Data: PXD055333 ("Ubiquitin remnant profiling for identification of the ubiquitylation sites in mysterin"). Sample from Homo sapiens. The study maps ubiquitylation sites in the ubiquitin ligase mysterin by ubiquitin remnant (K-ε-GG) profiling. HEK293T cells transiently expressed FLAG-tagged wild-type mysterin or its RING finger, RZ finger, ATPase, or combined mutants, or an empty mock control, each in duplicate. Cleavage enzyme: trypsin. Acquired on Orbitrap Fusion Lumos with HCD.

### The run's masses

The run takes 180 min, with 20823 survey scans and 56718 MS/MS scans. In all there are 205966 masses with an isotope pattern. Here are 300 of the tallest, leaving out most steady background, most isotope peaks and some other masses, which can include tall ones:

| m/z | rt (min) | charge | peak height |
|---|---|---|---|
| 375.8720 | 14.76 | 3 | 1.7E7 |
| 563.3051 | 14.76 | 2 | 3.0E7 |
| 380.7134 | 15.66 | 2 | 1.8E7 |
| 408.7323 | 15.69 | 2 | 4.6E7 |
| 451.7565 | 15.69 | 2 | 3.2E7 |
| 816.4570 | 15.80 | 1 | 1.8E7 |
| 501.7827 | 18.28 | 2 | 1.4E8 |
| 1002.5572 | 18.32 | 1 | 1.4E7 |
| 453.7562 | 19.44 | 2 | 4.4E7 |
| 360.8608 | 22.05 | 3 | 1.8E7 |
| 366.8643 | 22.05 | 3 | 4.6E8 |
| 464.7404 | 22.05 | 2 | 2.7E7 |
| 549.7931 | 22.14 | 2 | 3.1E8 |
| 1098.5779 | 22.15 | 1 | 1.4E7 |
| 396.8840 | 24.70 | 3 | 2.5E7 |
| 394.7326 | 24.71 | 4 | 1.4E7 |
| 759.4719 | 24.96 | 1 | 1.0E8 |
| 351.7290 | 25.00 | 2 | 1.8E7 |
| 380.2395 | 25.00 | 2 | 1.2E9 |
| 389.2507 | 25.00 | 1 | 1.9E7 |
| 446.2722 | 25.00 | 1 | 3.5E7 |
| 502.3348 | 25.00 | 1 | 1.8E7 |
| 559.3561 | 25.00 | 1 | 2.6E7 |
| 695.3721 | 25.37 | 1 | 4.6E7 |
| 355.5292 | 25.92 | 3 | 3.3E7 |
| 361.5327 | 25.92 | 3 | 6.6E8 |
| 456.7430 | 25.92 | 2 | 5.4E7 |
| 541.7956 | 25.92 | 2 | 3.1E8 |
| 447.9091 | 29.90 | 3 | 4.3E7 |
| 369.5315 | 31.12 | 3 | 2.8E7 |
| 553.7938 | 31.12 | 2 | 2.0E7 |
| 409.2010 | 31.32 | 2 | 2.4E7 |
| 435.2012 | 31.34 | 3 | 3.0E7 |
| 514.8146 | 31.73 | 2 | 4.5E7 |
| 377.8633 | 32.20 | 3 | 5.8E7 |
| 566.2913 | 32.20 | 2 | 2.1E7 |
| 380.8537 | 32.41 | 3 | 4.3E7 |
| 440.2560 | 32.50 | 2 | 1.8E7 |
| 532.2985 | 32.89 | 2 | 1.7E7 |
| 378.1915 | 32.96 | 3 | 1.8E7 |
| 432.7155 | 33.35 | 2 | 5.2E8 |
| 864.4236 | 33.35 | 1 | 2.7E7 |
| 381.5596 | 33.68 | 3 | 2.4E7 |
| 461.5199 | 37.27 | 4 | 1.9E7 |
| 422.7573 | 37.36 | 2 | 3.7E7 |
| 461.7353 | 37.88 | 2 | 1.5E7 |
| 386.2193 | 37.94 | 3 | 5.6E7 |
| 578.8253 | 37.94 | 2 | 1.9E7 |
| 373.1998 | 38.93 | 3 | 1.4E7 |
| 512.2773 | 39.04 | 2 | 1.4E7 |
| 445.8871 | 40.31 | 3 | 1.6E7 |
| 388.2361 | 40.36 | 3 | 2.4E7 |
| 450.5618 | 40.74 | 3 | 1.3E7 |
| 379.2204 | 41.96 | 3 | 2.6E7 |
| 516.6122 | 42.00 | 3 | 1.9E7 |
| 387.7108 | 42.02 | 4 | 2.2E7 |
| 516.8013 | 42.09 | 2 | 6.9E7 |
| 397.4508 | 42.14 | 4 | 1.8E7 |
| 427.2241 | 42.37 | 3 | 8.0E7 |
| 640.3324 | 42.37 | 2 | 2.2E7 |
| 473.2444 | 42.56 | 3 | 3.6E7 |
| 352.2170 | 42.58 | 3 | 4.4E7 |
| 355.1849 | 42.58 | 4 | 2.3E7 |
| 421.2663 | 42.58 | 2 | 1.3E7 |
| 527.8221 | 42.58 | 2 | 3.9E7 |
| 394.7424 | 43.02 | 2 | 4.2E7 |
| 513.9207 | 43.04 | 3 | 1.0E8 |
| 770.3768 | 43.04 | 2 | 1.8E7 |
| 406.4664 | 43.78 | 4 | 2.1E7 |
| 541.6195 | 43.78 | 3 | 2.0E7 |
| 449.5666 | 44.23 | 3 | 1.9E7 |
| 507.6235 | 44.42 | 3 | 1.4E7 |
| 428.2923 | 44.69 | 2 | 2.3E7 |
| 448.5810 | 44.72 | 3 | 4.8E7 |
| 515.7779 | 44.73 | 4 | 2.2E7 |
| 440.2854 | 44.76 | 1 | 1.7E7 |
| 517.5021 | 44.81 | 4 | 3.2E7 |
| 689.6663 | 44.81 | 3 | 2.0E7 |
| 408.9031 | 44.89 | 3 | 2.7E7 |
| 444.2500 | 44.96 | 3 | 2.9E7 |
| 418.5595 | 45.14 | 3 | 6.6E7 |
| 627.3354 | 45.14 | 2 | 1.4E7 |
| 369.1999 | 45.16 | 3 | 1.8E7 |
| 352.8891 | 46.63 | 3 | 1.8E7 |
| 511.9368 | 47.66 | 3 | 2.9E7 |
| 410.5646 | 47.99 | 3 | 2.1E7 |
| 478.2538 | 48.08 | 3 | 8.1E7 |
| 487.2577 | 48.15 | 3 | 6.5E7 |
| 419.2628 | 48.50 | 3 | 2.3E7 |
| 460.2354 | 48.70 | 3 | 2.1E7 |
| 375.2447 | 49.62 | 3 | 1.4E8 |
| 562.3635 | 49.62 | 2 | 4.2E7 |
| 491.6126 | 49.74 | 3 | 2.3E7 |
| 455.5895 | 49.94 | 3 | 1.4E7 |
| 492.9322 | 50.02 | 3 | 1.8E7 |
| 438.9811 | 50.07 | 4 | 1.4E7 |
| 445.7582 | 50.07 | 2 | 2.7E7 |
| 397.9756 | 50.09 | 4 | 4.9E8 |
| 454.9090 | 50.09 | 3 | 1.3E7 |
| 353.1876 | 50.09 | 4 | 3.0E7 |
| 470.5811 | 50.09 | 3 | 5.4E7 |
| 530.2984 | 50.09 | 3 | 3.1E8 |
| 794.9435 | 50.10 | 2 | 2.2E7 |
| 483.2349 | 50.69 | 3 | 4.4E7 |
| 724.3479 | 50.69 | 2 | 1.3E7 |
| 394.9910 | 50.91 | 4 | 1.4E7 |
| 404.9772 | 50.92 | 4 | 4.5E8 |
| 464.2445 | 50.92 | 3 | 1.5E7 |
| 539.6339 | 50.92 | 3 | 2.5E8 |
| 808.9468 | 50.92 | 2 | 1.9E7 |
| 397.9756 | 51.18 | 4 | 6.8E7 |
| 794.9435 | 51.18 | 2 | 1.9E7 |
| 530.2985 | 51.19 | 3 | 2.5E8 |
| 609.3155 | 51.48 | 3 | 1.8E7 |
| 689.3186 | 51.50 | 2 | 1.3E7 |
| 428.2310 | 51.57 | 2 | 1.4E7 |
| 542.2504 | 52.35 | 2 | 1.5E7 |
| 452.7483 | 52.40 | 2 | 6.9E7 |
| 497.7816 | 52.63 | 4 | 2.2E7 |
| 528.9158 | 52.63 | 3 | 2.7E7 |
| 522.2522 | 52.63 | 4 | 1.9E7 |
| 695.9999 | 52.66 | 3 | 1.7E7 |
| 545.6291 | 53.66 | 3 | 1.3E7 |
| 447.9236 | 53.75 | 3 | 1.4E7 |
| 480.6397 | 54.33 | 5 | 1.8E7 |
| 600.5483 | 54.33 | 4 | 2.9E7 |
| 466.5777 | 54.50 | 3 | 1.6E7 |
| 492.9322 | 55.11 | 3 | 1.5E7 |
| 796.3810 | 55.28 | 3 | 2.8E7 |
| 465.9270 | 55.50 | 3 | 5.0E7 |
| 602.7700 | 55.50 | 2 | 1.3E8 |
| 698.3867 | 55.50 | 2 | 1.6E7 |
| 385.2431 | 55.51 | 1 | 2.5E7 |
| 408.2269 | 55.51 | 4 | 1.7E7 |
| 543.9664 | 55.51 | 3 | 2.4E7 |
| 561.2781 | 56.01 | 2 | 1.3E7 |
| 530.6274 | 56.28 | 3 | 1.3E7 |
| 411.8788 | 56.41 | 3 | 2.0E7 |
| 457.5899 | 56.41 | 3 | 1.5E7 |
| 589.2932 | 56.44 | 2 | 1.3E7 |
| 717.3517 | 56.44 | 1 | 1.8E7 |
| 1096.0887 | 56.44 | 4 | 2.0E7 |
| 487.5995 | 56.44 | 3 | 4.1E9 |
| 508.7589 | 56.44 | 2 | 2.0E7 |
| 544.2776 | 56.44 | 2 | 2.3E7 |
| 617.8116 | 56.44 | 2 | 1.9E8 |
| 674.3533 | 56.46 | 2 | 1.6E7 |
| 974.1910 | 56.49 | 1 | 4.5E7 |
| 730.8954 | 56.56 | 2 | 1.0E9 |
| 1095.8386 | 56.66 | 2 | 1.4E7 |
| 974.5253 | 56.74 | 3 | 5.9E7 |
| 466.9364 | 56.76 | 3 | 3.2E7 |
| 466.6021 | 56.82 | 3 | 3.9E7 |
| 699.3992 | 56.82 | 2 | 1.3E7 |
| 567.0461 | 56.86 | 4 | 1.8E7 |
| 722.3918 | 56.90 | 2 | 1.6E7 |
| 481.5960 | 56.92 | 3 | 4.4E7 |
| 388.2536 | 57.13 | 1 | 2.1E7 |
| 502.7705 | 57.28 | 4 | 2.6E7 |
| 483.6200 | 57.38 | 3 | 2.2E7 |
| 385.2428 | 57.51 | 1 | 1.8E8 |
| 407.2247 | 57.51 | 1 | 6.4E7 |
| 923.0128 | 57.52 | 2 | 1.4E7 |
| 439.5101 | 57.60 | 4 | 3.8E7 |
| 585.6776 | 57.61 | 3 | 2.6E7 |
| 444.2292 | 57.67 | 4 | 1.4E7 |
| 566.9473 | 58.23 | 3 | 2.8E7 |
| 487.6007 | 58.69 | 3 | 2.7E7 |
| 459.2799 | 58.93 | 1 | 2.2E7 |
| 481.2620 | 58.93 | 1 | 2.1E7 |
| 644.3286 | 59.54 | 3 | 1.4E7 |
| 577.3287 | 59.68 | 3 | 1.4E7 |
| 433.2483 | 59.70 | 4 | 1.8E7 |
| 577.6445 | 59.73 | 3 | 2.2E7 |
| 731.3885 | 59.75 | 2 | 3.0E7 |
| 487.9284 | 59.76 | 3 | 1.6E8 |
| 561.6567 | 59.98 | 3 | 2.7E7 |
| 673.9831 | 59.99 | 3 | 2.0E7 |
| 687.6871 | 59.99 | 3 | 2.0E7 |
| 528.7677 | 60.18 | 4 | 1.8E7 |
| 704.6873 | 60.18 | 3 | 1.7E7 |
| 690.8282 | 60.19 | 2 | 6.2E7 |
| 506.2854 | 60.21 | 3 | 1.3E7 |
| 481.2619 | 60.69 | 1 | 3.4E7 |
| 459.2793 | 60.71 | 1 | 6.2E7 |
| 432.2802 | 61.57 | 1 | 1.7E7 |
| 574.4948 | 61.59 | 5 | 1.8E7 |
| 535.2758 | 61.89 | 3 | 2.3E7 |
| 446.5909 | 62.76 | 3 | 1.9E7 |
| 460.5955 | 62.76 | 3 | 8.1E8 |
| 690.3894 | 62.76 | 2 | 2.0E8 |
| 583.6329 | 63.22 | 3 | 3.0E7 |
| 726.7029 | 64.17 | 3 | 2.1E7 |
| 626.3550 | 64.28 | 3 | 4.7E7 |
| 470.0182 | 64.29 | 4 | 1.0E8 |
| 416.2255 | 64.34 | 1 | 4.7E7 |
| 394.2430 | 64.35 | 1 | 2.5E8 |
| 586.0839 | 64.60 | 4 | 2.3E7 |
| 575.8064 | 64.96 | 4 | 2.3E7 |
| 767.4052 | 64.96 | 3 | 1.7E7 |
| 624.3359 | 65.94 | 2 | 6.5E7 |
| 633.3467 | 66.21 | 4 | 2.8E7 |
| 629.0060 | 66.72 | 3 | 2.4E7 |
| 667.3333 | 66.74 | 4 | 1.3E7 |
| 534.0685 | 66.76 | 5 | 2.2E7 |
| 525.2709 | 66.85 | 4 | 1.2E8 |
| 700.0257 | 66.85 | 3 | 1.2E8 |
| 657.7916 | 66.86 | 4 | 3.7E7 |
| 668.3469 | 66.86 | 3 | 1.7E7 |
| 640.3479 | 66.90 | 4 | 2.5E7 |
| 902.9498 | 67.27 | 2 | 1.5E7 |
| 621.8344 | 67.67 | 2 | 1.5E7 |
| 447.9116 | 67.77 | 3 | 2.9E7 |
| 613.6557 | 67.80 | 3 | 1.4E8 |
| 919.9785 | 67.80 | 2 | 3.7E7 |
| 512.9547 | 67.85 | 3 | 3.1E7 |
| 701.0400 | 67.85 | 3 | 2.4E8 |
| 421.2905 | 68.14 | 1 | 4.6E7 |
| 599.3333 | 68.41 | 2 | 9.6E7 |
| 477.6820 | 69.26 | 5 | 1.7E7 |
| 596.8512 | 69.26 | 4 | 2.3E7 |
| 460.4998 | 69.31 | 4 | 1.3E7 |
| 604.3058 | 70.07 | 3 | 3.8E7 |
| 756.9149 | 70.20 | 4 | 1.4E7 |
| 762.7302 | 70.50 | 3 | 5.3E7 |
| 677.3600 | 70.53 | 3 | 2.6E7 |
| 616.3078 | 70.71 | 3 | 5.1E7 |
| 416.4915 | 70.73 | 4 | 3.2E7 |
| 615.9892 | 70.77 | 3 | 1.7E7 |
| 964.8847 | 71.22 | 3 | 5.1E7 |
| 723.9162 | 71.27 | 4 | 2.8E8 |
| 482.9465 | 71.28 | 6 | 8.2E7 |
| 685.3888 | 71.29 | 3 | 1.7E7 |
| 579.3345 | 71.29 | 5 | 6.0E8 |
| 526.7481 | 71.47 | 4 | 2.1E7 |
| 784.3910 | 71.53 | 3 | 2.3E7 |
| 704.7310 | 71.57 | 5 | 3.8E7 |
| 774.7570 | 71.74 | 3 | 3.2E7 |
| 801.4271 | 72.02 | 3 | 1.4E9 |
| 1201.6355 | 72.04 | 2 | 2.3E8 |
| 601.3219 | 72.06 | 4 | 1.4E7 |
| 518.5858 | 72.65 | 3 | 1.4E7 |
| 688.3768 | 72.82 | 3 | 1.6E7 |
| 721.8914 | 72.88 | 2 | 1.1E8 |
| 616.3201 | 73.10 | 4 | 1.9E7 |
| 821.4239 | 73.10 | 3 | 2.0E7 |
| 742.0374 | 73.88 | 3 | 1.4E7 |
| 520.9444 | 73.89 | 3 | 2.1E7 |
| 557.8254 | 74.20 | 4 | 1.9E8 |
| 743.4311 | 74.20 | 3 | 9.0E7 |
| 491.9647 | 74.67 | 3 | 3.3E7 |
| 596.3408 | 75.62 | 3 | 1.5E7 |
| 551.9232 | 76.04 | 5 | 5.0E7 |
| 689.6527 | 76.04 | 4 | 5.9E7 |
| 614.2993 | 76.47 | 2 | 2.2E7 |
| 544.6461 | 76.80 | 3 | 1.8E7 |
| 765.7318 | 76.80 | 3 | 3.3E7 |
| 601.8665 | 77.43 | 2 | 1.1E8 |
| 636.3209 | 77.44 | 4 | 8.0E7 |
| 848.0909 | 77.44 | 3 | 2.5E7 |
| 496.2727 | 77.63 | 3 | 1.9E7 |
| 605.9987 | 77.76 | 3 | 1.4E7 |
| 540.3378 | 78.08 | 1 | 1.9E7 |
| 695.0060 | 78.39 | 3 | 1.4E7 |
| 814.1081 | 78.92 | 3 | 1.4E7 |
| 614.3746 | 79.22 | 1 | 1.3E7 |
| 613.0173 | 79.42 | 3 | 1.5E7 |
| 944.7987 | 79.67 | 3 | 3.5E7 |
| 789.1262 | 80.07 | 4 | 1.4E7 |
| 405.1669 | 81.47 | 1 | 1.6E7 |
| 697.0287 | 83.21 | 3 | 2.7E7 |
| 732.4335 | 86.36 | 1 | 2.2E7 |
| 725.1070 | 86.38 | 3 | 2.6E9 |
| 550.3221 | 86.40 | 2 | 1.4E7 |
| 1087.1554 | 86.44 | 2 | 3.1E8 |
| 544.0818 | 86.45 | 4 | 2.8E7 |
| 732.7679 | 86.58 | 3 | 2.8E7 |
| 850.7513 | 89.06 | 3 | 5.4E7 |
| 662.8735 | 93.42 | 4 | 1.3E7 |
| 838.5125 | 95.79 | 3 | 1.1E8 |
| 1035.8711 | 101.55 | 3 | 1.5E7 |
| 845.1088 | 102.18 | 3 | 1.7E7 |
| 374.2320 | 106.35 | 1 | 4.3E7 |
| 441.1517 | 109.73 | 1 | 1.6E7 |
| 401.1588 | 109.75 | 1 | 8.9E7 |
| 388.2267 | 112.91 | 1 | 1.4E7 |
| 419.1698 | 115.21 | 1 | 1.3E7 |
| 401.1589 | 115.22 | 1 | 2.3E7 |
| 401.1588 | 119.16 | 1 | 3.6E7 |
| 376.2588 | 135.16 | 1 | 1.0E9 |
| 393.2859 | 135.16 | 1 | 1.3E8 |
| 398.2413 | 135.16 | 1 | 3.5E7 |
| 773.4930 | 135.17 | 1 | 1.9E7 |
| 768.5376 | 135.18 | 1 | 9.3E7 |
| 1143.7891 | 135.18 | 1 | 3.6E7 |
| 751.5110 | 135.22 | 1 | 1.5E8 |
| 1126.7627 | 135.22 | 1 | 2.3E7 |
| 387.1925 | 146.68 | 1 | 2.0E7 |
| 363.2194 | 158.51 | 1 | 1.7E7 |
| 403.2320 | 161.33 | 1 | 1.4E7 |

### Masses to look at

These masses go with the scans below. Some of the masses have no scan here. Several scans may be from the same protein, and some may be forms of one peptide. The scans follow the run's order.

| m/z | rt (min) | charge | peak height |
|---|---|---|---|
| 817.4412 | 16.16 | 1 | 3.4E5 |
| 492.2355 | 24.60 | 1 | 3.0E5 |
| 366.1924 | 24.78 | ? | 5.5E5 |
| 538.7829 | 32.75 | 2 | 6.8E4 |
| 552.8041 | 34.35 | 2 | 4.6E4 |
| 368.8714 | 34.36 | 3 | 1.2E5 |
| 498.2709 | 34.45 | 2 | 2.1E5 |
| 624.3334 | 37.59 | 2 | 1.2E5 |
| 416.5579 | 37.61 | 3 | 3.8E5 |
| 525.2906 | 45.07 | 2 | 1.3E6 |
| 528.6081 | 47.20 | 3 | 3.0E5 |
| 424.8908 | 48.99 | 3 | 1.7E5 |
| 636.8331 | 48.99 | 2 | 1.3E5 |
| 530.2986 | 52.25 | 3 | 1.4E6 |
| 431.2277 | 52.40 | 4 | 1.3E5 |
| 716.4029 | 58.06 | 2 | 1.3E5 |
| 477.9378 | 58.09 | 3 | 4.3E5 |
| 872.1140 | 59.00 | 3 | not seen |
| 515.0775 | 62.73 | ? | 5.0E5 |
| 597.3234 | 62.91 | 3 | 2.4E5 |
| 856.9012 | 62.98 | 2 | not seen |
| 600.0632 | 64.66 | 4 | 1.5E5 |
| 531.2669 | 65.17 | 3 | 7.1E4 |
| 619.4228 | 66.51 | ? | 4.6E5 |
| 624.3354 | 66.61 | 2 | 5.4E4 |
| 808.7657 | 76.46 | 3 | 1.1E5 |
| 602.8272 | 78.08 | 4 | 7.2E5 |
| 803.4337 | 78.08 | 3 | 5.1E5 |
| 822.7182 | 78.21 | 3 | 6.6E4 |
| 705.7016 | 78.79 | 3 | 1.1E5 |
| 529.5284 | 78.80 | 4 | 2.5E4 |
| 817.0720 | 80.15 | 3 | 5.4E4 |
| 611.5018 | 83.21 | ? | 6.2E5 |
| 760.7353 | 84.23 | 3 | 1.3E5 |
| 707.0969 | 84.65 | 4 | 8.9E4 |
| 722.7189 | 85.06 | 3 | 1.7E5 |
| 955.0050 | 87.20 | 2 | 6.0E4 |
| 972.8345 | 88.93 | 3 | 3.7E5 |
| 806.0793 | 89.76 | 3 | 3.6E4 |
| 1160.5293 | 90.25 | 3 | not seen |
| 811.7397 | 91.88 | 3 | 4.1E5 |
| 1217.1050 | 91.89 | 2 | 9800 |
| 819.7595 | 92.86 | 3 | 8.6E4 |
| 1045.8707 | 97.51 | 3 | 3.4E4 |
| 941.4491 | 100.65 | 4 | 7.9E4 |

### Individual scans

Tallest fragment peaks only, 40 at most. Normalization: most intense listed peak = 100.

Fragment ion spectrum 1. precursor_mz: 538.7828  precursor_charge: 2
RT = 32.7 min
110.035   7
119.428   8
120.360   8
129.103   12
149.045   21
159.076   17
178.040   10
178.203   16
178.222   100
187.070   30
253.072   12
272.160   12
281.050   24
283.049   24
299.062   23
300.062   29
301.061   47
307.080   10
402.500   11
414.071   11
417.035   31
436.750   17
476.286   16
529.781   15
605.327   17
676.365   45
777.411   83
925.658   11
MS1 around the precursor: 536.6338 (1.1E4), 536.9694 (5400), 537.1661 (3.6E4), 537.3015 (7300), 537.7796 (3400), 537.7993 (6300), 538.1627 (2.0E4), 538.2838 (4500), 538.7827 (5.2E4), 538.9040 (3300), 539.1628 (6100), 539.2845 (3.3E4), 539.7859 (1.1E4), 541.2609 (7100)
Match: DALTAEK[GG]SK (confidence 95%)
From: Calcyclin-binding protein (CACYBP, Q9HB71)
Identified fragments: 476.29 -> y3+; 605.33 -> y4+; 676.37 -> y5+; 777.41 -> y6+; 187.07 -> b2+; 129.10 -> y1-H2O+; 436.75 -> y7-H2O++; 159.08 -> a2+; 272.16 -> a3+; 529.78 -> prec-H2O++

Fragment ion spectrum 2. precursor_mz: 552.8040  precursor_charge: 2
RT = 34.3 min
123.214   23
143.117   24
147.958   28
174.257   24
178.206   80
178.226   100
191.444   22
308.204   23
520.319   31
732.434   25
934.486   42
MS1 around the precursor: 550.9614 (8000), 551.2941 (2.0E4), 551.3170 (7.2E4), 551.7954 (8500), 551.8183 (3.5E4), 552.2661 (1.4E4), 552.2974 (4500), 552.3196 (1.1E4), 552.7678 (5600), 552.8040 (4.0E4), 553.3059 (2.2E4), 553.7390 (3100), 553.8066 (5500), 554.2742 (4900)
Match: AVDSTLK[GG]TR (confidence 90%)
From: Dual E2 ubiquitin-conjugating enzyme/E3 ubiquitin-protein ligase BIRC6 (BIRC6, Q9NR09)
Identified fragments: 732.43 -> y5+; 934.49 -> y7+; 143.12 -> a2+

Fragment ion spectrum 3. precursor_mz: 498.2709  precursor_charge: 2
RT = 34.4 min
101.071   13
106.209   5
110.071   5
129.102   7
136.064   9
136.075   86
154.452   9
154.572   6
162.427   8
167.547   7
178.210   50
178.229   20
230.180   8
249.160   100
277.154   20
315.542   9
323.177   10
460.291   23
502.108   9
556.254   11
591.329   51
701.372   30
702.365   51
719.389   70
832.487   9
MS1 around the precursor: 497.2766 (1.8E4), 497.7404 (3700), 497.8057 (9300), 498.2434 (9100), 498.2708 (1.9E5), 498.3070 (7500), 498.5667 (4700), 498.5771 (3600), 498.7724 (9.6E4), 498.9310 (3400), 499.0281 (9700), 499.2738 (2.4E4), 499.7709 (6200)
Match: YLQMK[GG]AK (confidence 80%); YLQMKAK[GG] (confidence 20%)
The fragments leave the site open.
From: Cytosolic acyl coenzyme A thioester hydrolase (ACOT7, O00154)
Identified fragments (first sequence): 460.29 -> y3+; 591.33 -> y4+; 719.39 -> y5+; 832.49 -> y6+; 277.15 -> b2+; 129.10 -> y1-H2O+; 702.37 -> y5-NH3+; 249.16 -> a2+; 101.07 -> Q immonium; 136.08 -> Y immonium

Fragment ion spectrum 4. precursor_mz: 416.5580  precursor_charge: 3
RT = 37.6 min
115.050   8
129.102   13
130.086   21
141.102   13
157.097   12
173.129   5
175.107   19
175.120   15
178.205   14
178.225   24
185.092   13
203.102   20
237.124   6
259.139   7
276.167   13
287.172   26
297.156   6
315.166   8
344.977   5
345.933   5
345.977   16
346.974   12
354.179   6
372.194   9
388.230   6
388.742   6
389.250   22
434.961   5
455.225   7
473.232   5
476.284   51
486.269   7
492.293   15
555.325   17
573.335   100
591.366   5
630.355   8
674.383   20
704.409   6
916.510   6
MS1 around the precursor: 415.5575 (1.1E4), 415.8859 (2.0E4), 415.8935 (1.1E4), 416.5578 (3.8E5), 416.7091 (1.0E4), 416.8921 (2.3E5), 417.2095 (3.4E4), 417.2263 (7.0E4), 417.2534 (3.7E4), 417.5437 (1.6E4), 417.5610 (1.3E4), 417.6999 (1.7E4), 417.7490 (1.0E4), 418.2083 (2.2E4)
Match: TTEK[GG]TPSLTR (confidence 99%)
From: E3 ubiquitin-protein ligase XIAP (XIAP, P98170)
Identified fragments: 175.12 -> y1+; 276.17 -> y2+; 389.25 -> y3+; 476.28 -> y4+; 573.34 -> y5+; 287.17 -> y5++; 674.38 -> y6+; 916.51 -> y7+; 203.10 -> b2+; 259.14 -> y2-NH3+; 555.33 -> y5-H2O+; 185.09 -> b2-H2O+; 175.11 -> a2+; 455.23 -> TEK[GG]-H2O internal; 473.23 -> TEK[GG] internal

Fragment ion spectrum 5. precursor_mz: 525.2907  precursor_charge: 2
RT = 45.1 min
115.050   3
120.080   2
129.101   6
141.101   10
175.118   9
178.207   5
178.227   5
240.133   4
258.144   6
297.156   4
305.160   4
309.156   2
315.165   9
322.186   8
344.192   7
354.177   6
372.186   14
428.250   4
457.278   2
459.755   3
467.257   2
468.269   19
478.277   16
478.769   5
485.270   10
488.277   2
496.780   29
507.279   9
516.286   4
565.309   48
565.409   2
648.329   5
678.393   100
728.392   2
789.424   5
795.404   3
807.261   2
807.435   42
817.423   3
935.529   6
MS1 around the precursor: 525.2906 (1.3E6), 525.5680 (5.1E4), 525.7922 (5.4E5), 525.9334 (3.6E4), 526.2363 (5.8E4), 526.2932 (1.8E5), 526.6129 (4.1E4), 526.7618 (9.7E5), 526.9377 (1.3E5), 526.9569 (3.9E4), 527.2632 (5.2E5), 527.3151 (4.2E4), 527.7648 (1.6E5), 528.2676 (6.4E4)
Match: K[GG]ELSGVFR (confidence 99%)
From: Insulin receptor substrate 4 (IRS4, O14654)
Identified fragments: 175.12 -> y1+; 322.19 -> y2+; 478.28 -> y4+; 565.31 -> y5+; 678.39 -> y6+; 807.44 -> y7+; 372.19 -> b2+; 485.27 -> b3+; 315.17 -> b5++; 728.39 -> b6+; 305.16 -> y2-NH3+; 789.42 -> y7-H2O+; 354.18 -> b2-H2O+; 467.26 -> b3-H2O+; 344.19 -> a2+; 457.28 -> a3+; 516.29 -> prec-H2O++; 240.13 -> LSG-H2O internal; 258.14 -> LSG internal; 120.08 -> F immonium

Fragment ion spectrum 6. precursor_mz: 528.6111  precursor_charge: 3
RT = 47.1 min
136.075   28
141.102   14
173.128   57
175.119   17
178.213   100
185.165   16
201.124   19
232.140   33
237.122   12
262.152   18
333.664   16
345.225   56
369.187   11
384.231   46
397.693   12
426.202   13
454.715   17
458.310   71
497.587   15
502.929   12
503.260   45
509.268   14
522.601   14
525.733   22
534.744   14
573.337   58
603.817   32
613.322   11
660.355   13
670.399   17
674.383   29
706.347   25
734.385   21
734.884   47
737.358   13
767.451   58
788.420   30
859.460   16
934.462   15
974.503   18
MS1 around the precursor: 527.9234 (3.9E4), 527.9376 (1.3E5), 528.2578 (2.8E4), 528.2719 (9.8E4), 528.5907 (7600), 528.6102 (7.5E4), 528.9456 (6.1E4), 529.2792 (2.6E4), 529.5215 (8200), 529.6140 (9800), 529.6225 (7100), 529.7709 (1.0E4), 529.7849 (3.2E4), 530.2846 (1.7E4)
Match: no confident match

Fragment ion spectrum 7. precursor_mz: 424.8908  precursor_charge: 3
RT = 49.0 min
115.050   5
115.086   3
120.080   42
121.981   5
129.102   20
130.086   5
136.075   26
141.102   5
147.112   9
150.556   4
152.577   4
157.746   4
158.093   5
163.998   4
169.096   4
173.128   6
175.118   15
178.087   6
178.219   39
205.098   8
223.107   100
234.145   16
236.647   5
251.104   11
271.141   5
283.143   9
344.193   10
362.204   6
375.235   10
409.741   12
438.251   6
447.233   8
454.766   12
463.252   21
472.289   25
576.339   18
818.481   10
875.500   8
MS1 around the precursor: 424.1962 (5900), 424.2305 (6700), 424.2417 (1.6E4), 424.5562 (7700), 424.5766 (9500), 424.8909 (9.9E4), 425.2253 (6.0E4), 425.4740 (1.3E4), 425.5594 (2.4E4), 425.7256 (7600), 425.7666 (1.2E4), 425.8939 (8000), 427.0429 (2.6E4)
Match: SYFGK[GG]LTQSK (confidence 99%)
From: Insulin receptor substrate 4 (IRS4, O14654)
Identified fragments: 147.11 -> y1+; 234.15 -> y2+; 362.20 -> y3+; 463.25 -> y4+; 576.34 -> y5+; 818.48 -> y6+; 409.74 -> y6++; 875.50 -> y7+; 438.25 -> y7++; 251.10 -> b2+; 129.10 -> y1-H2O+; 130.09 -> y1-NH3+; 344.19 -> y3-H2O+; 447.23 -> b7-H2O++; 223.11 -> a2+; 205.10 -> FG internal; 120.08 -> F immonium; 136.08 -> Y immonium

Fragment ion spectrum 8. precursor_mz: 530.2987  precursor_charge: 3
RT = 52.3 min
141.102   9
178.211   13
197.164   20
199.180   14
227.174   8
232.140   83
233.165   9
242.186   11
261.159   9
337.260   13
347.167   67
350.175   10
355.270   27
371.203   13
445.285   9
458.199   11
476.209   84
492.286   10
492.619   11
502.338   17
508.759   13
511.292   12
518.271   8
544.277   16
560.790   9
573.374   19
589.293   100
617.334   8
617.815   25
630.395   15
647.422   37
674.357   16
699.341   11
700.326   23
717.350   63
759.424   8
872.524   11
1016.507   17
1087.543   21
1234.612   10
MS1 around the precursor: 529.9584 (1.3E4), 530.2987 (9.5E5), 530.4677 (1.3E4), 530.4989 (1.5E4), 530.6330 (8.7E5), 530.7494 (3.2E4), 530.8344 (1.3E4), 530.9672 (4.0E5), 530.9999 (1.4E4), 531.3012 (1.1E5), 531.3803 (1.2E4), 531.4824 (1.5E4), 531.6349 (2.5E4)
Match: unidentified

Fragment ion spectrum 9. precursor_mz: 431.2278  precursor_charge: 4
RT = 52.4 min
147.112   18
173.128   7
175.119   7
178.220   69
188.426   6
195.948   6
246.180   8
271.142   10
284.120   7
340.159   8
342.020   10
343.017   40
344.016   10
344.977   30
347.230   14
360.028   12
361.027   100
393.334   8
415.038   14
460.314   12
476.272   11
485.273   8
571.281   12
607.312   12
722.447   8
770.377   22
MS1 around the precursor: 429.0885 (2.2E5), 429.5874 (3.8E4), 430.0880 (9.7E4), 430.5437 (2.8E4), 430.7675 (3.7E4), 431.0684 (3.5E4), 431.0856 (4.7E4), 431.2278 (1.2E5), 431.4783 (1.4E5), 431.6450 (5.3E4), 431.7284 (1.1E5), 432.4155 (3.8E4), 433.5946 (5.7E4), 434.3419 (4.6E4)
Match: NK[GG]PGEIAKYMETVK (confidence 65%); NKPGEIAK[GG]YMETVK (confidence 25%)
The fragments leave the site open.
From: Serine/threonine-protein kinase VRK1 (VRK1, Q99986)
Identified fragments (first sequence): 147.11 -> y1+; 246.18 -> y2+; 347.23 -> y3+; 476.27 -> y4+; 607.31 -> y5+; 770.38 -> y6+; 340.16 -> b2-NH3+

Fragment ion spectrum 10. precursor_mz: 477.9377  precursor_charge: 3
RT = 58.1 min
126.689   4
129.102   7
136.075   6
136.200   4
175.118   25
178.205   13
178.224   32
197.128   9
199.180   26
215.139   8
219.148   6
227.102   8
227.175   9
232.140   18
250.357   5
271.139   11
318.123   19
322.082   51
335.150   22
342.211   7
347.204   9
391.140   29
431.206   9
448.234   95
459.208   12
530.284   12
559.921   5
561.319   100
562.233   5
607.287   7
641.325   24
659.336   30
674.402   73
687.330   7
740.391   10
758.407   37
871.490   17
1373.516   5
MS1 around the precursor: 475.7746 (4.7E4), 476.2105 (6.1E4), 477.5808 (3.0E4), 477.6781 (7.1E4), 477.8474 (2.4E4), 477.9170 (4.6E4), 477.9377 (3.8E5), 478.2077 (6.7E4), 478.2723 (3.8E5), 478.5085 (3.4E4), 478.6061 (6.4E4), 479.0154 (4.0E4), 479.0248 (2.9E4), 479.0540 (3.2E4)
Match: VK[GG]TDTVLILC[Carbamidomethyl]R (confidence 99%)
From: Calcyclin-binding protein (CACYBP, Q9HB71)
Identified fragments: 175.12 -> y1+; 335.15 -> y2+; 448.23 -> y3+; 561.32 -> y4+; 674.40 -> y5+; 342.21 -> b2+; 659.34 -> b5+; 758.41 -> b6+; 871.49 -> b7+; 318.12 -> y2-NH3+; 431.21 -> y3-NH3+; 641.33 -> b5-H2O+; 740.39 -> b6-H2O+; 199.18 -> LI-CO internal; 227.18 -> LI internal

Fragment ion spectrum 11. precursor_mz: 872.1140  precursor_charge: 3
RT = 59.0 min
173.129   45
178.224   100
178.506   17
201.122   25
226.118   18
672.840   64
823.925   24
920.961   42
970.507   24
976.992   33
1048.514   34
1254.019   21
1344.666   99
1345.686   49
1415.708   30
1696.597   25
Match: TVTSGSIQPVTQAPQAGQMVDTK[GG]R (confidence 90%)
From: Rab11 family-interacting protein 5 (RAB11FIP5, Q9BXF6)
Identified fragments: 1048.51 -> y8+; 1344.67 -> y11+; 672.84 -> y11++; 1415.71 -> y12+; 920.96 -> y16++; 201.12 -> b2+; 970.51 -> b10+; 173.13 -> a2+; 226.12 -> QP internal

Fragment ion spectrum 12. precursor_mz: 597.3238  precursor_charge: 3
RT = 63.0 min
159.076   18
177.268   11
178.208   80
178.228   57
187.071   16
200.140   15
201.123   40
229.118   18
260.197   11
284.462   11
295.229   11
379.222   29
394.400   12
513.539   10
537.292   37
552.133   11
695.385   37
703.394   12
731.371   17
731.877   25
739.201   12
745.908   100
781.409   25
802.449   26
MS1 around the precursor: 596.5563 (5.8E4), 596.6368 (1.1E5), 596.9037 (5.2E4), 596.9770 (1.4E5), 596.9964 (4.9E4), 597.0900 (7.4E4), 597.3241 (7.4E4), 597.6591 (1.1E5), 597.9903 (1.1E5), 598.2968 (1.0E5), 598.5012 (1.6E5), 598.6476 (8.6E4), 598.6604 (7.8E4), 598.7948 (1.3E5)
Match: DALTAEK[GG]SKIETEIK (confidence 40%); DALTAEKSK[GG]IETEIK (confidence 30%); DALTAEKSKIETEIK[GG] (confidence 15%)
The fragments leave the site open.
From: Calcyclin-binding protein (CACYBP, Q9HB71)
Identified fragments (first sequence): 260.20 -> y2+; 695.39 -> y11++; 745.91 -> y12++; 802.45 -> y13++; 187.07 -> b2+; 159.08 -> a2+

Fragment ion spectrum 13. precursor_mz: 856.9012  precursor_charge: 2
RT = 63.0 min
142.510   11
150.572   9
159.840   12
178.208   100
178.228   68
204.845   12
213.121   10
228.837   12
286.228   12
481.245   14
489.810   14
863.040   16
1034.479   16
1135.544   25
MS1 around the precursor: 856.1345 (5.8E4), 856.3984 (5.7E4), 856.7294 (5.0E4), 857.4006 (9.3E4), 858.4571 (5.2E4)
Match: WDYLTQVEK[GG]EC[Carbamidomethyl]K (confidence 50%); WDYLTQVEKEC[Carbamidomethyl]K[GG] (confidence 10%)
The fragments leave the site open.
From: Calcyclin-binding protein (CACYBP, Q9HB71), if the peptide is right
Identified fragments (first sequence): 1034.48 -> y7+; 1135.54 -> y8+

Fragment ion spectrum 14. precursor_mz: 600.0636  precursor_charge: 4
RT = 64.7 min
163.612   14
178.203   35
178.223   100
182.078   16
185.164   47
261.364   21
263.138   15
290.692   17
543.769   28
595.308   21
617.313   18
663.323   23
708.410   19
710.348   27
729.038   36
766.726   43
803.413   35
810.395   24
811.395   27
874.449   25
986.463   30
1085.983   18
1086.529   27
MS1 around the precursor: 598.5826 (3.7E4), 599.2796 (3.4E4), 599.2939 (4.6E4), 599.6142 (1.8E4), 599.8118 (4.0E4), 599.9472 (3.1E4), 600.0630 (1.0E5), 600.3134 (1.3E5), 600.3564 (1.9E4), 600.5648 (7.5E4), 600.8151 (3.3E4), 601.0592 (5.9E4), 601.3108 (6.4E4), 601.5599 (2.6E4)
Match: VLK[GG]DSLHEKFPDAGEDELLK (confidence 55%); VLKDSLHEK[GG]FPDAGEDELLK (confidence 35%)
The fragments leave the site open.
From: Ras GTPase-activating-like protein IQGAP1 (IQGAP1, P46940)
Identified fragments (first sequence): 803.41 -> y7+; 874.45 -> y8+; 1086.53 -> y10+; 543.77 -> y10++; 766.73 -> y19+++; 185.16 -> a2+

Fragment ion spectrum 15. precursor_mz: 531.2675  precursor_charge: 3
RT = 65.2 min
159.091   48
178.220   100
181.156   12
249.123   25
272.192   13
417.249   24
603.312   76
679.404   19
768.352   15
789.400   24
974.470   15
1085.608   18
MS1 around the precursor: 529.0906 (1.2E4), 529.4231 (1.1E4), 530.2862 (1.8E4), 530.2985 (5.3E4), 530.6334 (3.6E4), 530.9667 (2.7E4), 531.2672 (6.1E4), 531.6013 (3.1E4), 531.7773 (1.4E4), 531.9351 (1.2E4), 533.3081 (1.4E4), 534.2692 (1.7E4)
Match: EFVK[GG]NAWADIER (confidence 90%)
From: Sorting nexin-4 (SNX4, O95219)
Identified fragments: 417.25 -> y3+; 603.31 -> y5+; 789.40 -> y6+; 974.47 -> y8+; 249.12 -> a2+; 159.09 -> W immonium

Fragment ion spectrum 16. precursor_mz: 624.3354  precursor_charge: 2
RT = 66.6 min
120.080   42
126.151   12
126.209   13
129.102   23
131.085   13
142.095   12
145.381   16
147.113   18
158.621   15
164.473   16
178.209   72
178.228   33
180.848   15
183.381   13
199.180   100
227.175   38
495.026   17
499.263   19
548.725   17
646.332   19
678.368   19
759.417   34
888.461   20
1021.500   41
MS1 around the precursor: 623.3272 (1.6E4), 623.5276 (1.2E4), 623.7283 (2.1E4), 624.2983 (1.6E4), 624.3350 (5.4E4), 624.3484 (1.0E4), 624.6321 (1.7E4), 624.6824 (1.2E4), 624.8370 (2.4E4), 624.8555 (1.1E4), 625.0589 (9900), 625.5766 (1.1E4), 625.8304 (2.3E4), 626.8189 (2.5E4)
Match: no confident match

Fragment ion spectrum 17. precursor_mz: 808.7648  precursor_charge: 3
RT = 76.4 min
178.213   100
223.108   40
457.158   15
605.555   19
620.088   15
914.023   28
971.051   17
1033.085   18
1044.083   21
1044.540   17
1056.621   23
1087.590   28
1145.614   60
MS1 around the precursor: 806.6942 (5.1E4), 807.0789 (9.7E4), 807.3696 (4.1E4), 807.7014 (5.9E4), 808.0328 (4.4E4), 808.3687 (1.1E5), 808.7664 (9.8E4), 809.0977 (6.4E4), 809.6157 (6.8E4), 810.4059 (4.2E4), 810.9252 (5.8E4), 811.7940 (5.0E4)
Match: SYSM[Oxidation]IVNNLLKPISVEGSSK[GG]K (confidence 55%); SYSM[Oxidation]IVNNLLKPISVEGSSKK[GG] (confidence 5%)
The fragments leave the site open.
From: Calcyclin-binding protein (CACYBP, Q9HB71), if the peptide is right
Identified fragments (first sequence): 1145.61 -> y10+; 914.02 -> y16++; 1044.08 -> y18++; 1087.59 -> y19++; 223.11 -> a2+

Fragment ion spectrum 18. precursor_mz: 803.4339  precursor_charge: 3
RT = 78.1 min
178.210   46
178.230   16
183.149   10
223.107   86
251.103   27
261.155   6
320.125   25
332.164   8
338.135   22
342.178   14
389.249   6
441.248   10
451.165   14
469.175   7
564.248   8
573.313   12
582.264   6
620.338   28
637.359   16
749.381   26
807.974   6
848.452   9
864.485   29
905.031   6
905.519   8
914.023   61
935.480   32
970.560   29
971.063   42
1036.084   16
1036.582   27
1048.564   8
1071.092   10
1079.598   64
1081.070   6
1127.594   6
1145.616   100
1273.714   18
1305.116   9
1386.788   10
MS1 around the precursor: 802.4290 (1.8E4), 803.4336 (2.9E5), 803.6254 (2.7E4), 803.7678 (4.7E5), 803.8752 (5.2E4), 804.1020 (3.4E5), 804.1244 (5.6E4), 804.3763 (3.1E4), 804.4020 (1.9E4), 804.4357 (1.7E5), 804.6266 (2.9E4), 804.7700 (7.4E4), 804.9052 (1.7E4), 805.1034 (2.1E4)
Match: SYSMIVNNLLKPISVEGSSK[GG]K (confidence 99%)
From: Calcyclin-binding protein (CACYBP, Q9HB71)
Identified fragments: 389.25 -> y2+; 620.34 -> y5+; 749.38 -> y6+; 848.45 -> y7+; 935.48 -> y8+; 1048.56 -> y9+; 1145.62 -> y10+; 573.31 -> y10++; 1273.71 -> y11+; 637.36 -> y11++; 1386.79 -> y12+; 864.49 -> y15++; 914.02 -> y16++; 970.56 -> y17++; 1036.08 -> y18++; 1079.60 -> y19++; 251.10 -> b2+; 338.14 -> b3+; 469.18 -> b4+; 582.26 -> b5+; 1127.59 -> y10-H2O+; 1071.09 -> y19-NH3++; 320.13 -> b3-H2O+; 451.17 -> b4-H2O+; 564.25 -> b5-H2O+; 223.11 -> a2+; 332.16 -> SMI internal; 342.18 -> NNL internal; 441.25 -> IVNN internal; 971.06 -> y17++ iso1; 1036.58 -> y18++ iso1

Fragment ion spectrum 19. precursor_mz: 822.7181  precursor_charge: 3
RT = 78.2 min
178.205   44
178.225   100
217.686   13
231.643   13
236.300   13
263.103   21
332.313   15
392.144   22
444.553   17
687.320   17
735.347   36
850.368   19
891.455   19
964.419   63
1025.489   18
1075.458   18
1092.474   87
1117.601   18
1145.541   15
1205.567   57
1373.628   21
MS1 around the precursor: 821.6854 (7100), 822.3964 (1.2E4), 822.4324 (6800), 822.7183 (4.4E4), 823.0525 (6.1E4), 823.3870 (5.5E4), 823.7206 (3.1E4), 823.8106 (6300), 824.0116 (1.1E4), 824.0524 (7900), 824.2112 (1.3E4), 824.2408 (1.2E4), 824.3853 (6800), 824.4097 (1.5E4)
Match: FDELK[GG]MTNPAIQNDFSYYR (confidence 90%)
From: CYFIP-related Rac1 interactor B (CYRIB, Q9NUQ9)
Identified fragments: 735.35 -> y5+; 850.37 -> y6+; 964.42 -> y7+; 1092.47 -> y8+; 1205.57 -> y9+; 1373.63 -> y11+; 687.32 -> y11++; 263.10 -> b2+; 392.14 -> b3+; 1075.46 -> y8-NH3+

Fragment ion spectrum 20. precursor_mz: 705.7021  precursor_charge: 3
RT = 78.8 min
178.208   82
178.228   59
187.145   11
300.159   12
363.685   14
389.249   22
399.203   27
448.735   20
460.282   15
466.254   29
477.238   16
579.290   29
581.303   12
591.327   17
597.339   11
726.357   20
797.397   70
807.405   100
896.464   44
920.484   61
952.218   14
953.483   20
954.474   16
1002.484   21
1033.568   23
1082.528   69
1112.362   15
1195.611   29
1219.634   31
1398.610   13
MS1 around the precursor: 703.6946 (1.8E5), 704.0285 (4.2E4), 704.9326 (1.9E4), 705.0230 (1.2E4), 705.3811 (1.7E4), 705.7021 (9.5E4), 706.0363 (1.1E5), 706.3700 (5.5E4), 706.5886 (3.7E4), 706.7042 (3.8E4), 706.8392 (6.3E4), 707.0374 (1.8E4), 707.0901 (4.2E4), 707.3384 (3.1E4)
Match: HLAEQFAVGEIITDMAK[GG]K (confidence 98%)
From: Serine/threonine-protein kinase VRK1 (VRK1, Q99986)
Identified fragments: 389.25 -> y2+; 460.28 -> y3+; 591.33 -> y4+; 807.41 -> y6+; 920.48 -> y7+; 1033.57 -> y8+; 1219.63 -> y10+; 579.29 -> b5+; 726.36 -> b6+; 363.69 -> b6++; 797.40 -> b7+; 399.20 -> b7++; 896.46 -> b8+; 448.74 -> b8++; 953.48 -> b9+; 477.24 -> b9++; 1082.53 -> b10+; 1195.61 -> b11+

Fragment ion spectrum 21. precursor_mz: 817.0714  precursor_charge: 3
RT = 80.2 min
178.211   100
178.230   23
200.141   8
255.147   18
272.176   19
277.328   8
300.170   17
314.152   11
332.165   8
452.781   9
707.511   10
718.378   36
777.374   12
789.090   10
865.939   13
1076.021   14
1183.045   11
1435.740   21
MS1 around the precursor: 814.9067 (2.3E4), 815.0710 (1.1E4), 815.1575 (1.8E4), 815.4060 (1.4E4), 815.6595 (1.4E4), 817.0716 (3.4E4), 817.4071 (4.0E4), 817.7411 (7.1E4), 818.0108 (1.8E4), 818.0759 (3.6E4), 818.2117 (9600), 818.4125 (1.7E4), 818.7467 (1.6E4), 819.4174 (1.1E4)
Match: MSLFYAEATPM[Oxidation]LK[GG]TLSDATTK (confidence 35%); MSLFYAEATPM[Oxidation]LKTLSDATTK[GG] (confidence 20%)
The fragments leave the site open.
From: CYFIP-related Rac1 interactor B (CYRIB, Q9NUQ9), if the peptide is right
Identified fragments (first sequence): 1435.74 -> y12+; 718.38 -> y12++; 332.17 -> b3+; 314.15 -> b3-H2O+

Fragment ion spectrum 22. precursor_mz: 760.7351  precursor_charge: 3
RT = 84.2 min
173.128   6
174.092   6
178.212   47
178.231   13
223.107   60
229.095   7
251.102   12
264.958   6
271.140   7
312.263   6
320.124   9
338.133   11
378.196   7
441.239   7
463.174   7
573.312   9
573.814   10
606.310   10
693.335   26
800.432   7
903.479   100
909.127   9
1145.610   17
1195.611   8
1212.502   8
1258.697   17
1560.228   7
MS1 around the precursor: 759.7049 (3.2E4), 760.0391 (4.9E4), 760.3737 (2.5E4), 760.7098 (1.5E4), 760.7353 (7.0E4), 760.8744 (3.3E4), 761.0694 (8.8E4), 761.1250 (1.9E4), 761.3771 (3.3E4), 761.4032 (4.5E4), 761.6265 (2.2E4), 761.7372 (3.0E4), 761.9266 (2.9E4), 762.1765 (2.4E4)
Compared with scan 18, this peptide measures about 128.10 Da lighter. The peaks in common include scan 18's b2+ and b3+. Moved by the same mass, divided by the ion's charge: that scan's y11+ to 1145.61 (y10+ here), y11++ to 573.31 (y10++ here), y12+ to 1258.70 (y11+ here), y15++ to 800.43 (y14++ here).
Match: SYSMIVNNLLK[GG]PISVEGSSK (confidence 90%)
From: Calcyclin-binding protein (CACYBP, Q9HB71)
Identified fragments: 378.20 -> y4+; 606.31 -> y6+; 693.34 -> y7+; 903.48 -> y9+; 1145.61 -> y10+; 573.31 -> y10++; 1258.70 -> y11+; 800.43 -> y14++; 251.10 -> b2+; 338.13 -> b3+; 320.12 -> b3-H2O+; 223.11 -> a2+; 229.10 -> NN internal; 573.81 -> y10++ iso1

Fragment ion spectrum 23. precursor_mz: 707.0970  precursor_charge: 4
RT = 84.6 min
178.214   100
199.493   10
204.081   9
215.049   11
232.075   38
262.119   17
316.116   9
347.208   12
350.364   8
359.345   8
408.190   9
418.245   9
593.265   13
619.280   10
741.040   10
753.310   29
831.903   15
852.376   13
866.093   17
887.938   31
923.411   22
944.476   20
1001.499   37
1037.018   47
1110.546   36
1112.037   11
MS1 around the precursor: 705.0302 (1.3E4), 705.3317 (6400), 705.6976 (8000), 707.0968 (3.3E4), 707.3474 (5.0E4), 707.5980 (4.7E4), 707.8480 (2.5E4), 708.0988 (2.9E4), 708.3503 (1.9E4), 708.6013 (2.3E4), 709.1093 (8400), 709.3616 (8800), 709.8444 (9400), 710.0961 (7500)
Match: AC[Carbamidomethyl]FGGLFANLIRPGDAK[GG]AVC[Carbamidomethyl]GEMTR (confidence 90%)
From: Dual E2 ubiquitin-conjugating enzyme/E3 ubiquitin-protein ligase BIRC6 (BIRC6, Q9NR09)
Identified fragments: 593.27 -> y5+; 753.31 -> y6+; 852.38 -> y7+; 923.41 -> y8+; 887.94 -> y15++; 944.48 -> y16++; 1001.50 -> y17++; 1110.55 -> y19++; 232.08 -> b2+; 1037.02 -> b19++; 204.08 -> a2+; 262.12 -> FGG internal

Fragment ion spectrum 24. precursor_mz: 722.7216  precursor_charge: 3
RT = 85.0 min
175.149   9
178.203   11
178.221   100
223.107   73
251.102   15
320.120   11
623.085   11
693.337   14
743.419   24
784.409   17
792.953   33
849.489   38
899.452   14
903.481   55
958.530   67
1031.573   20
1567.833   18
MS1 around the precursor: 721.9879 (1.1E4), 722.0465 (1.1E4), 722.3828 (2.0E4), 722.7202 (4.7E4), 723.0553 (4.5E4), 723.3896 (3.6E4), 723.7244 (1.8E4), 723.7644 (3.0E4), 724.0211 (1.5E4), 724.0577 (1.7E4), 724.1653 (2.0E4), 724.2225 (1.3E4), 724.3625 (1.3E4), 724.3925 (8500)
Against scan 22, this peptide measures about 114.04 Da lighter. The peaks in common include scan 22's b2+, y7+ and y9+. Shifted by that mass, divided by the ion's charge: scan 22's y10+ to 1031.57, y14++ to 743.42.
Match: SYSMIVNNLLKPISVEGSSK (confidence 90%)
From: Calcyclin-binding protein (CACYBP, Q9HB71)
Identified fragments: 693.34 -> y7+; 903.48 -> y9+; 1031.57 -> y10+; 743.42 -> y14++; 792.95 -> y15++; 849.49 -> y16++; 958.53 -> y18++; 251.10 -> b2+; 320.12 -> b3-H2O+; 223.11 -> a2+

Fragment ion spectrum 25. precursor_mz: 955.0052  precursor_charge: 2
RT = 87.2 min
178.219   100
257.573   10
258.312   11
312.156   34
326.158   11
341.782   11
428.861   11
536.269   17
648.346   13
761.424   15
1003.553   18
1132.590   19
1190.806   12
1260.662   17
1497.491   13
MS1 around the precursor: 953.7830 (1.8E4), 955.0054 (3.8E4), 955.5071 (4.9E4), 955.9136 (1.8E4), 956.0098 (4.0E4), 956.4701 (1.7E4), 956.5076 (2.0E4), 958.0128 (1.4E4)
Match: [Gln->pyro-Glu]-QLPVDIQEEILSGK[GG]SR (confidence 90%)
From: DNA polymerase iota (POLI, Q9UNA4)
Identified fragments: 648.35 -> y5+; 761.42 -> y6+; 1003.55 -> y8+; 1132.59 -> y9+; 1260.66 -> y10+; 536.27 -> b5+; 312.16 -> PVD internal

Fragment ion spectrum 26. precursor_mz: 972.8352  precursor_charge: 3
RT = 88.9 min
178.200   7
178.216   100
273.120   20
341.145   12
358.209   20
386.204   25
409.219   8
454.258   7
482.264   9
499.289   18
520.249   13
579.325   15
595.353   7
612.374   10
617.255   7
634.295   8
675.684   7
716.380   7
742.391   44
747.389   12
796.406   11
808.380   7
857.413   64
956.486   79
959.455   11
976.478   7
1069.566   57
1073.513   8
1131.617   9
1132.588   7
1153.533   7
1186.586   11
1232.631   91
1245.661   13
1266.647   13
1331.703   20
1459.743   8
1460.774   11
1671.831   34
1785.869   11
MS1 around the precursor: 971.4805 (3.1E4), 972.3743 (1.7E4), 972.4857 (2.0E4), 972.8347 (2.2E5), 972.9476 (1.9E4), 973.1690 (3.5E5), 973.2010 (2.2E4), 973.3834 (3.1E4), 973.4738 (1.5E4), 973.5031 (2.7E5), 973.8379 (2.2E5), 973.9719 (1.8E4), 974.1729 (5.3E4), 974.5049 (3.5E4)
Match: ASNLLLNYK[GG]NPDQVYLVDYGLAYR (confidence 99%)
From: Serine/threonine-protein kinase VRK1 (VRK1, Q99986)
Identified fragments: 409.22 -> y3+; 579.33 -> y5+; 742.39 -> y6+; 857.41 -> y7+; 956.49 -> y8+; 1069.57 -> y9+; 1232.63 -> y10+; 1331.70 -> y11+; 1459.74 -> y12+; 1671.83 -> y14+; 1785.87 -> y15+; 273.12 -> b3+; 386.20 -> b4+; 499.29 -> b5+; 612.37 -> b6+; 1131.62 -> b9+; 1245.66 -> b10+; 482.26 -> b5-NH3+; 595.35 -> b6-NH3+; 358.21 -> a4+; 341.15 -> PDQ internal; 520.25 -> NYK[GG] internal; 634.30 -> NYK[GG]N internal

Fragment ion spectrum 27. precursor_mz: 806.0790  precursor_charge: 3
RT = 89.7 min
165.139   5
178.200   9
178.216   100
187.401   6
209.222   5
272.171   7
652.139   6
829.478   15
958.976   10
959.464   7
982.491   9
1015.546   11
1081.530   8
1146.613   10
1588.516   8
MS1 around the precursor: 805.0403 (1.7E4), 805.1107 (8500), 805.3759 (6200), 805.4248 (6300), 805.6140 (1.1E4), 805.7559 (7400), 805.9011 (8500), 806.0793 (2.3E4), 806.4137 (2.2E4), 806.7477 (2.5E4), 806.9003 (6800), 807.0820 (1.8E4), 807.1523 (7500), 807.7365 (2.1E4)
Match: EATEEQSALPTLMSVMLAK[GG]PR (confidence 60%)
From: Serine/threonine-protein kinase tousled-like 2 (TLK2, Q86UE8), if the peptide is right
Identified fragments: 272.17 -> y2+; 829.48 -> y6+; 1146.61 -> y9+

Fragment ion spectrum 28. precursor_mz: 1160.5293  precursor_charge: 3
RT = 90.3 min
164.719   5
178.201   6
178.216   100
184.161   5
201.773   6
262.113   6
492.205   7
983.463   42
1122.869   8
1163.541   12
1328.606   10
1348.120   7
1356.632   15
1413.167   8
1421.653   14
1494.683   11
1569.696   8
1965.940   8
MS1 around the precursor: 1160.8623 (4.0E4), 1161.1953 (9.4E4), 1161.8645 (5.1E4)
Match: [Acetyl]-TFNSFEGSK[GG]TC[Carbamidomethyl]VPADINKEEEFVEEFNR (confidence 60%)
From: E3 ubiquitin-protein ligase XIAP (XIAP, P98170), if the peptide is right
Identified fragments: 1569.70 -> y12+; 1965.94 -> y16+; 983.46 -> y16++; 1163.54 -> y19++; 1356.63 -> y22++; 1494.68 -> y24++; 492.21 -> b4+; 1348.12 -> y22-NH3++

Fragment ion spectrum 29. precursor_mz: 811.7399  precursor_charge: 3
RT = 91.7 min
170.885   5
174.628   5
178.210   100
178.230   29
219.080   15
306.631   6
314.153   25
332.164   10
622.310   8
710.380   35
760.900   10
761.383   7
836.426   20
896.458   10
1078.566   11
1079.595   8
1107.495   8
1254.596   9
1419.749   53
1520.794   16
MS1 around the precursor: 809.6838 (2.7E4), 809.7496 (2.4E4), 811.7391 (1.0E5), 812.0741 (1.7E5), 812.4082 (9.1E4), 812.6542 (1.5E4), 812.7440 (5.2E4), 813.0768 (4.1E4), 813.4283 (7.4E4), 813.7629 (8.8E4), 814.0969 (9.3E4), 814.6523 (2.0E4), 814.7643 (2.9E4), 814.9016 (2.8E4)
Match: MSLFYAEATPMLK[GG]TLSDATTK (confidence 90%)
From: CYFIP-related Rac1 interactor B (CYRIB, Q9NUQ9)
Identified fragments: 622.31 -> y6+; 836.43 -> y8+; 1078.57 -> y9+; 1419.75 -> y12+; 710.38 -> y12++; 1520.79 -> y13+; 760.90 -> y13++; 896.46 -> y16++; 219.08 -> b2+; 332.16 -> b3+; 314.15 -> b3-H2O+

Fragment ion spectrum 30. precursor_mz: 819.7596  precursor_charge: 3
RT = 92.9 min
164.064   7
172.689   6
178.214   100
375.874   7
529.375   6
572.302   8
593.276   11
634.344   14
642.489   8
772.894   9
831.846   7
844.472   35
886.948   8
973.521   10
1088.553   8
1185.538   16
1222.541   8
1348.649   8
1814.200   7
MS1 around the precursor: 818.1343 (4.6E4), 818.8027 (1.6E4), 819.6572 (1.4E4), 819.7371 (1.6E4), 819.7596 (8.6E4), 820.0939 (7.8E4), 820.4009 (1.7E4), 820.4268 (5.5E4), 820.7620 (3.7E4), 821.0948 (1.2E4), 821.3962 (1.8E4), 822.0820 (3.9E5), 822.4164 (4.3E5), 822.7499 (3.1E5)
Match: ELSK[GG]IPMPVNFNEPLSMLQR (confidence 90%)
From: Oxysterol-binding protein 1 (OSBP, P22059)
Identified fragments: 634.34 -> y5+; 844.47 -> y7+; 973.52 -> y8+; 1348.65 -> y11+; 772.89 -> y13++; 886.95 -> y15++; 572.30 -> b4+

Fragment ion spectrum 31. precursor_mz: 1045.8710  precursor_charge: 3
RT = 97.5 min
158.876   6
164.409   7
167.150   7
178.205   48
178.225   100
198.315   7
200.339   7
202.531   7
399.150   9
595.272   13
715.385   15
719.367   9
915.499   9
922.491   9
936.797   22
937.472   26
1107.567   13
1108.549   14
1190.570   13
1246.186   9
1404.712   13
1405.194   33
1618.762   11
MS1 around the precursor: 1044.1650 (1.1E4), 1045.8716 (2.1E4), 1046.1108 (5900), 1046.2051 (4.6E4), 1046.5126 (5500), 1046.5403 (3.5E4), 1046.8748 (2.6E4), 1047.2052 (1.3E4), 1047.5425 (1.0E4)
Match: LTLPN[Deamidated]GEPVPC[Carbamidomethyl]LLLANK[GG]C[Carbamidomethyl]DLSPWAVSR (confidence 60%)
From: Ras-related protein Rab-7L1 (RAB29, O14966), if the peptide is right
Identified fragments: 715.39 -> y6+; 915.50 -> y8+; 1190.57 -> y10+; 1107.57 -> y18++; 1404.71 -> y24++; 936.80 -> y24+++; 922.49 -> b9+

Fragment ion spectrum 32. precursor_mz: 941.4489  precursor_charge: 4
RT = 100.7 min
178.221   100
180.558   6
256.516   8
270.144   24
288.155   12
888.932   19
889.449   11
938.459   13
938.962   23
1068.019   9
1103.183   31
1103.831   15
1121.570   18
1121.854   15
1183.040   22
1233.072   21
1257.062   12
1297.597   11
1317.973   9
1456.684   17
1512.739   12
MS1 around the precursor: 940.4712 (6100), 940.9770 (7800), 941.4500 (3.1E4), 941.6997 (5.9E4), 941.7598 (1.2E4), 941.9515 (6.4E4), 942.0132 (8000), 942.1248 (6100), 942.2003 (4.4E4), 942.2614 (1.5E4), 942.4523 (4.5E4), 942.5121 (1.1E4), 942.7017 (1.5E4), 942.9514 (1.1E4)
Match: STVIGPGELWMQVDDC[Carbamidomethyl]VVAQNM[Oxidation]HELFLEK[GG]MR (confidence 30%); STVIGPGELWMQVDDC[Carbamidomethyl]VVAQNMHELFLEK[GG]M[Oxidation]R (confidence 30%)
The fragments leave the site open.
From: Insulin receptor substrate 4 (IRS4, O14654), if the peptide is right
Identified fragments (first sequence): 888.93 -> y13++; 938.46 -> y14++; 1068.02 -> y16++; 1183.04 -> y18++; 288.16 -> b3+; 270.14 -> b3-H2O+; 938.96 -> y14++ iso1

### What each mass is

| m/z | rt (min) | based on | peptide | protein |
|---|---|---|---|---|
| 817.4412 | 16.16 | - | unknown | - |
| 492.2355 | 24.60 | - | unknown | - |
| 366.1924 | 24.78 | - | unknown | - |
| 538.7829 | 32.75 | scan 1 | DALTAEK[GG]SK | CACYBP |
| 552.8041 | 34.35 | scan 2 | AVDSTLK[GG]TR | BIRC6 |
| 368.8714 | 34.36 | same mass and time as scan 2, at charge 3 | AVDSTLK[GG]TR | BIRC6 |
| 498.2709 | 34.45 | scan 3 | YLQMK[GG]AK (site uncertain) | ACOT7 |
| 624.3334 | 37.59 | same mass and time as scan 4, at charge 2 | TTEK[GG]TPSLTR | XIAP |
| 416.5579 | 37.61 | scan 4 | TTEK[GG]TPSLTR | XIAP |
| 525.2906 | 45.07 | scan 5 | K[GG]ELSGVFR | IRS4 |
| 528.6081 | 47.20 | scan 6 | unknown | - |
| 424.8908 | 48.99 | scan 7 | SYFGK[GG]LTQSK | IRS4 |
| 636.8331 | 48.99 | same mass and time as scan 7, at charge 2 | SYFGK[GG]LTQSK | IRS4 |
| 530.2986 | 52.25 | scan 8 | unknown | - |
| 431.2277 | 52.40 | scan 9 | NK[GG]PGEIAKYMETVK (site uncertain) | VRK1 |
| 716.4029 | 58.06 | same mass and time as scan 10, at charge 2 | VK[GG]TDTVLILC[Carbamidomethyl]R | CACYBP |
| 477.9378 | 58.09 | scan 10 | VK[GG]TDTVLILC[Carbamidomethyl]R | CACYBP |
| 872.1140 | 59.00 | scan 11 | TVTSGSIQPVTQAPQAGQMVDTK[GG]R | RAB11FIP5 |
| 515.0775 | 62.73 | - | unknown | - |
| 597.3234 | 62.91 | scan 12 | DALTAEK[GG]SKIETEIK (site uncertain) | CACYBP |
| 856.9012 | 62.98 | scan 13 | WDYLTQVEK[GG]EC[Carbamidomethyl]K (uncertain) | CACYBP, if the peptide is right |
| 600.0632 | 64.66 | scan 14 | VLK[GG]DSLHEKFPDAGEDELLK (site uncertain) | IQGAP1 |
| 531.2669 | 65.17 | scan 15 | EFVK[GG]NAWADIER | SNX4 |
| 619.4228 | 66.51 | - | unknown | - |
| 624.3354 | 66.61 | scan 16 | unknown | - |
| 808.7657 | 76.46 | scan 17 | SYSM[Oxidation]IVNNLLKPISVEGSSK[GG]K (uncertain) | CACYBP, if the peptide is right |
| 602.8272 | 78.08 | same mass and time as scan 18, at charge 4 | SYSMIVNNLLKPISVEGSSK[GG]K | CACYBP |
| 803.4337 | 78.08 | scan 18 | SYSMIVNNLLKPISVEGSSK[GG]K | CACYBP |
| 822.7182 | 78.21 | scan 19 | FDELK[GG]MTNPAIQNDFSYYR | CYRIB |
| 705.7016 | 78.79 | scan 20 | HLAEQFAVGEIITDMAK[GG]K | VRK1 |
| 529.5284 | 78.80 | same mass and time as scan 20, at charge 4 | HLAEQFAVGEIITDMAK[GG]K | VRK1 |
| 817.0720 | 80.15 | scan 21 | MSLFYAEATPM[Oxidation]LK[GG]TLSDATTK (only a guess) | CYRIB, if the peptide is right |
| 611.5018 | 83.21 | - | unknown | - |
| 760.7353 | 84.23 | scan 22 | SYSMIVNNLLK[GG]PISVEGSSK | CACYBP |
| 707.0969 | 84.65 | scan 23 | AC[Carbamidomethyl]FGGLFANLIRPGDAK[GG]AVC[Carbamidomethyl]GEMTR | BIRC6 |
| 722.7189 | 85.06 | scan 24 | SYSMIVNNLLKPISVEGSSK | CACYBP |
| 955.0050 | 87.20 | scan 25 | [Gln->pyro-Glu]-QLPVDIQEEILSGK[GG]SR | POLI |
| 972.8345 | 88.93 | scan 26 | ASNLLLNYK[GG]NPDQVYLVDYGLAYR | VRK1 |
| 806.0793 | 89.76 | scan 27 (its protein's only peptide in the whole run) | EATEEQSALPTLMSVMLAK[GG]PR (uncertain) | TLK2, if the peptide is right (rests on one peptide) |
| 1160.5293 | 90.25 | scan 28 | [Acetyl]-TFNSFEGSK[GG]TC[Carbamidomethyl]VPADINKEEEFVEEFNR (uncertain) | XIAP, if the peptide is right |
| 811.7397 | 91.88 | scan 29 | MSLFYAEATPMLK[GG]TLSDATTK | CYRIB |
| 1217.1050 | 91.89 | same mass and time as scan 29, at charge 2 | MSLFYAEATPMLK[GG]TLSDATTK | CYRIB |
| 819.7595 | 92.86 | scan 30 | ELSK[GG]IPMPVNFNEPLSMLQR | OSBP |
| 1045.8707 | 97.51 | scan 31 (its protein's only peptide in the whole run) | LTLPN[Deamidated]GEPVPC[Carbamidomethyl]LLLANK[GG]C[Carbamidomethyl]DLSPWAVSR (uncertain) | RAB29, if the peptide is right (rests on one peptide) |
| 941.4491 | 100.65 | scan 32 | STVIGPGELWMQVDDC[Carbamidomethyl]VVAQNM[Oxidation]HELFLEK[GG]MR (only a guess) | IRS4, if the peptide is right |

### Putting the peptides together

- Scans 1, 10, 12, 18, 22 and 24: 5 peptides of Calcyclin-binding protein (CACYBP, Q9HB71). These scans cover residues 27-41 and 124-155 of its 228 residues. Scans 13 and 17 may belong here too.
- Scans 2 and 23: 2 peptides of Dual E2 ubiquitin-conjugating enzyme/E3 ubiquitin-protein ligase BIRC6 (BIRC6, Q9NR09). These scans cover residues 2891-2915 and 3140-3148 of its 4857 residues.
- Scans 5 and 7: 2 peptides of Insulin receptor substrate 4 (IRS4, O14654). These scans cover residues 248-255 and 614-623 of its 1257 residues. Scan 32 may belong here too.
- Scans 9, 20 and 26: 3 peptides of Serine/threonine-protein kinase VRK1 (VRK1, Q99986). These scans cover residues 18-35, 180-203 and 294-307 of its 396 residues.
- Scans 19 and 29: 2 peptides of CYFIP-related Rac1 interactor B (CYRIB, Q9NUQ9). These scans cover residues 142-160 and 187-207 of its 324 residues. Scan 21 may belong here too.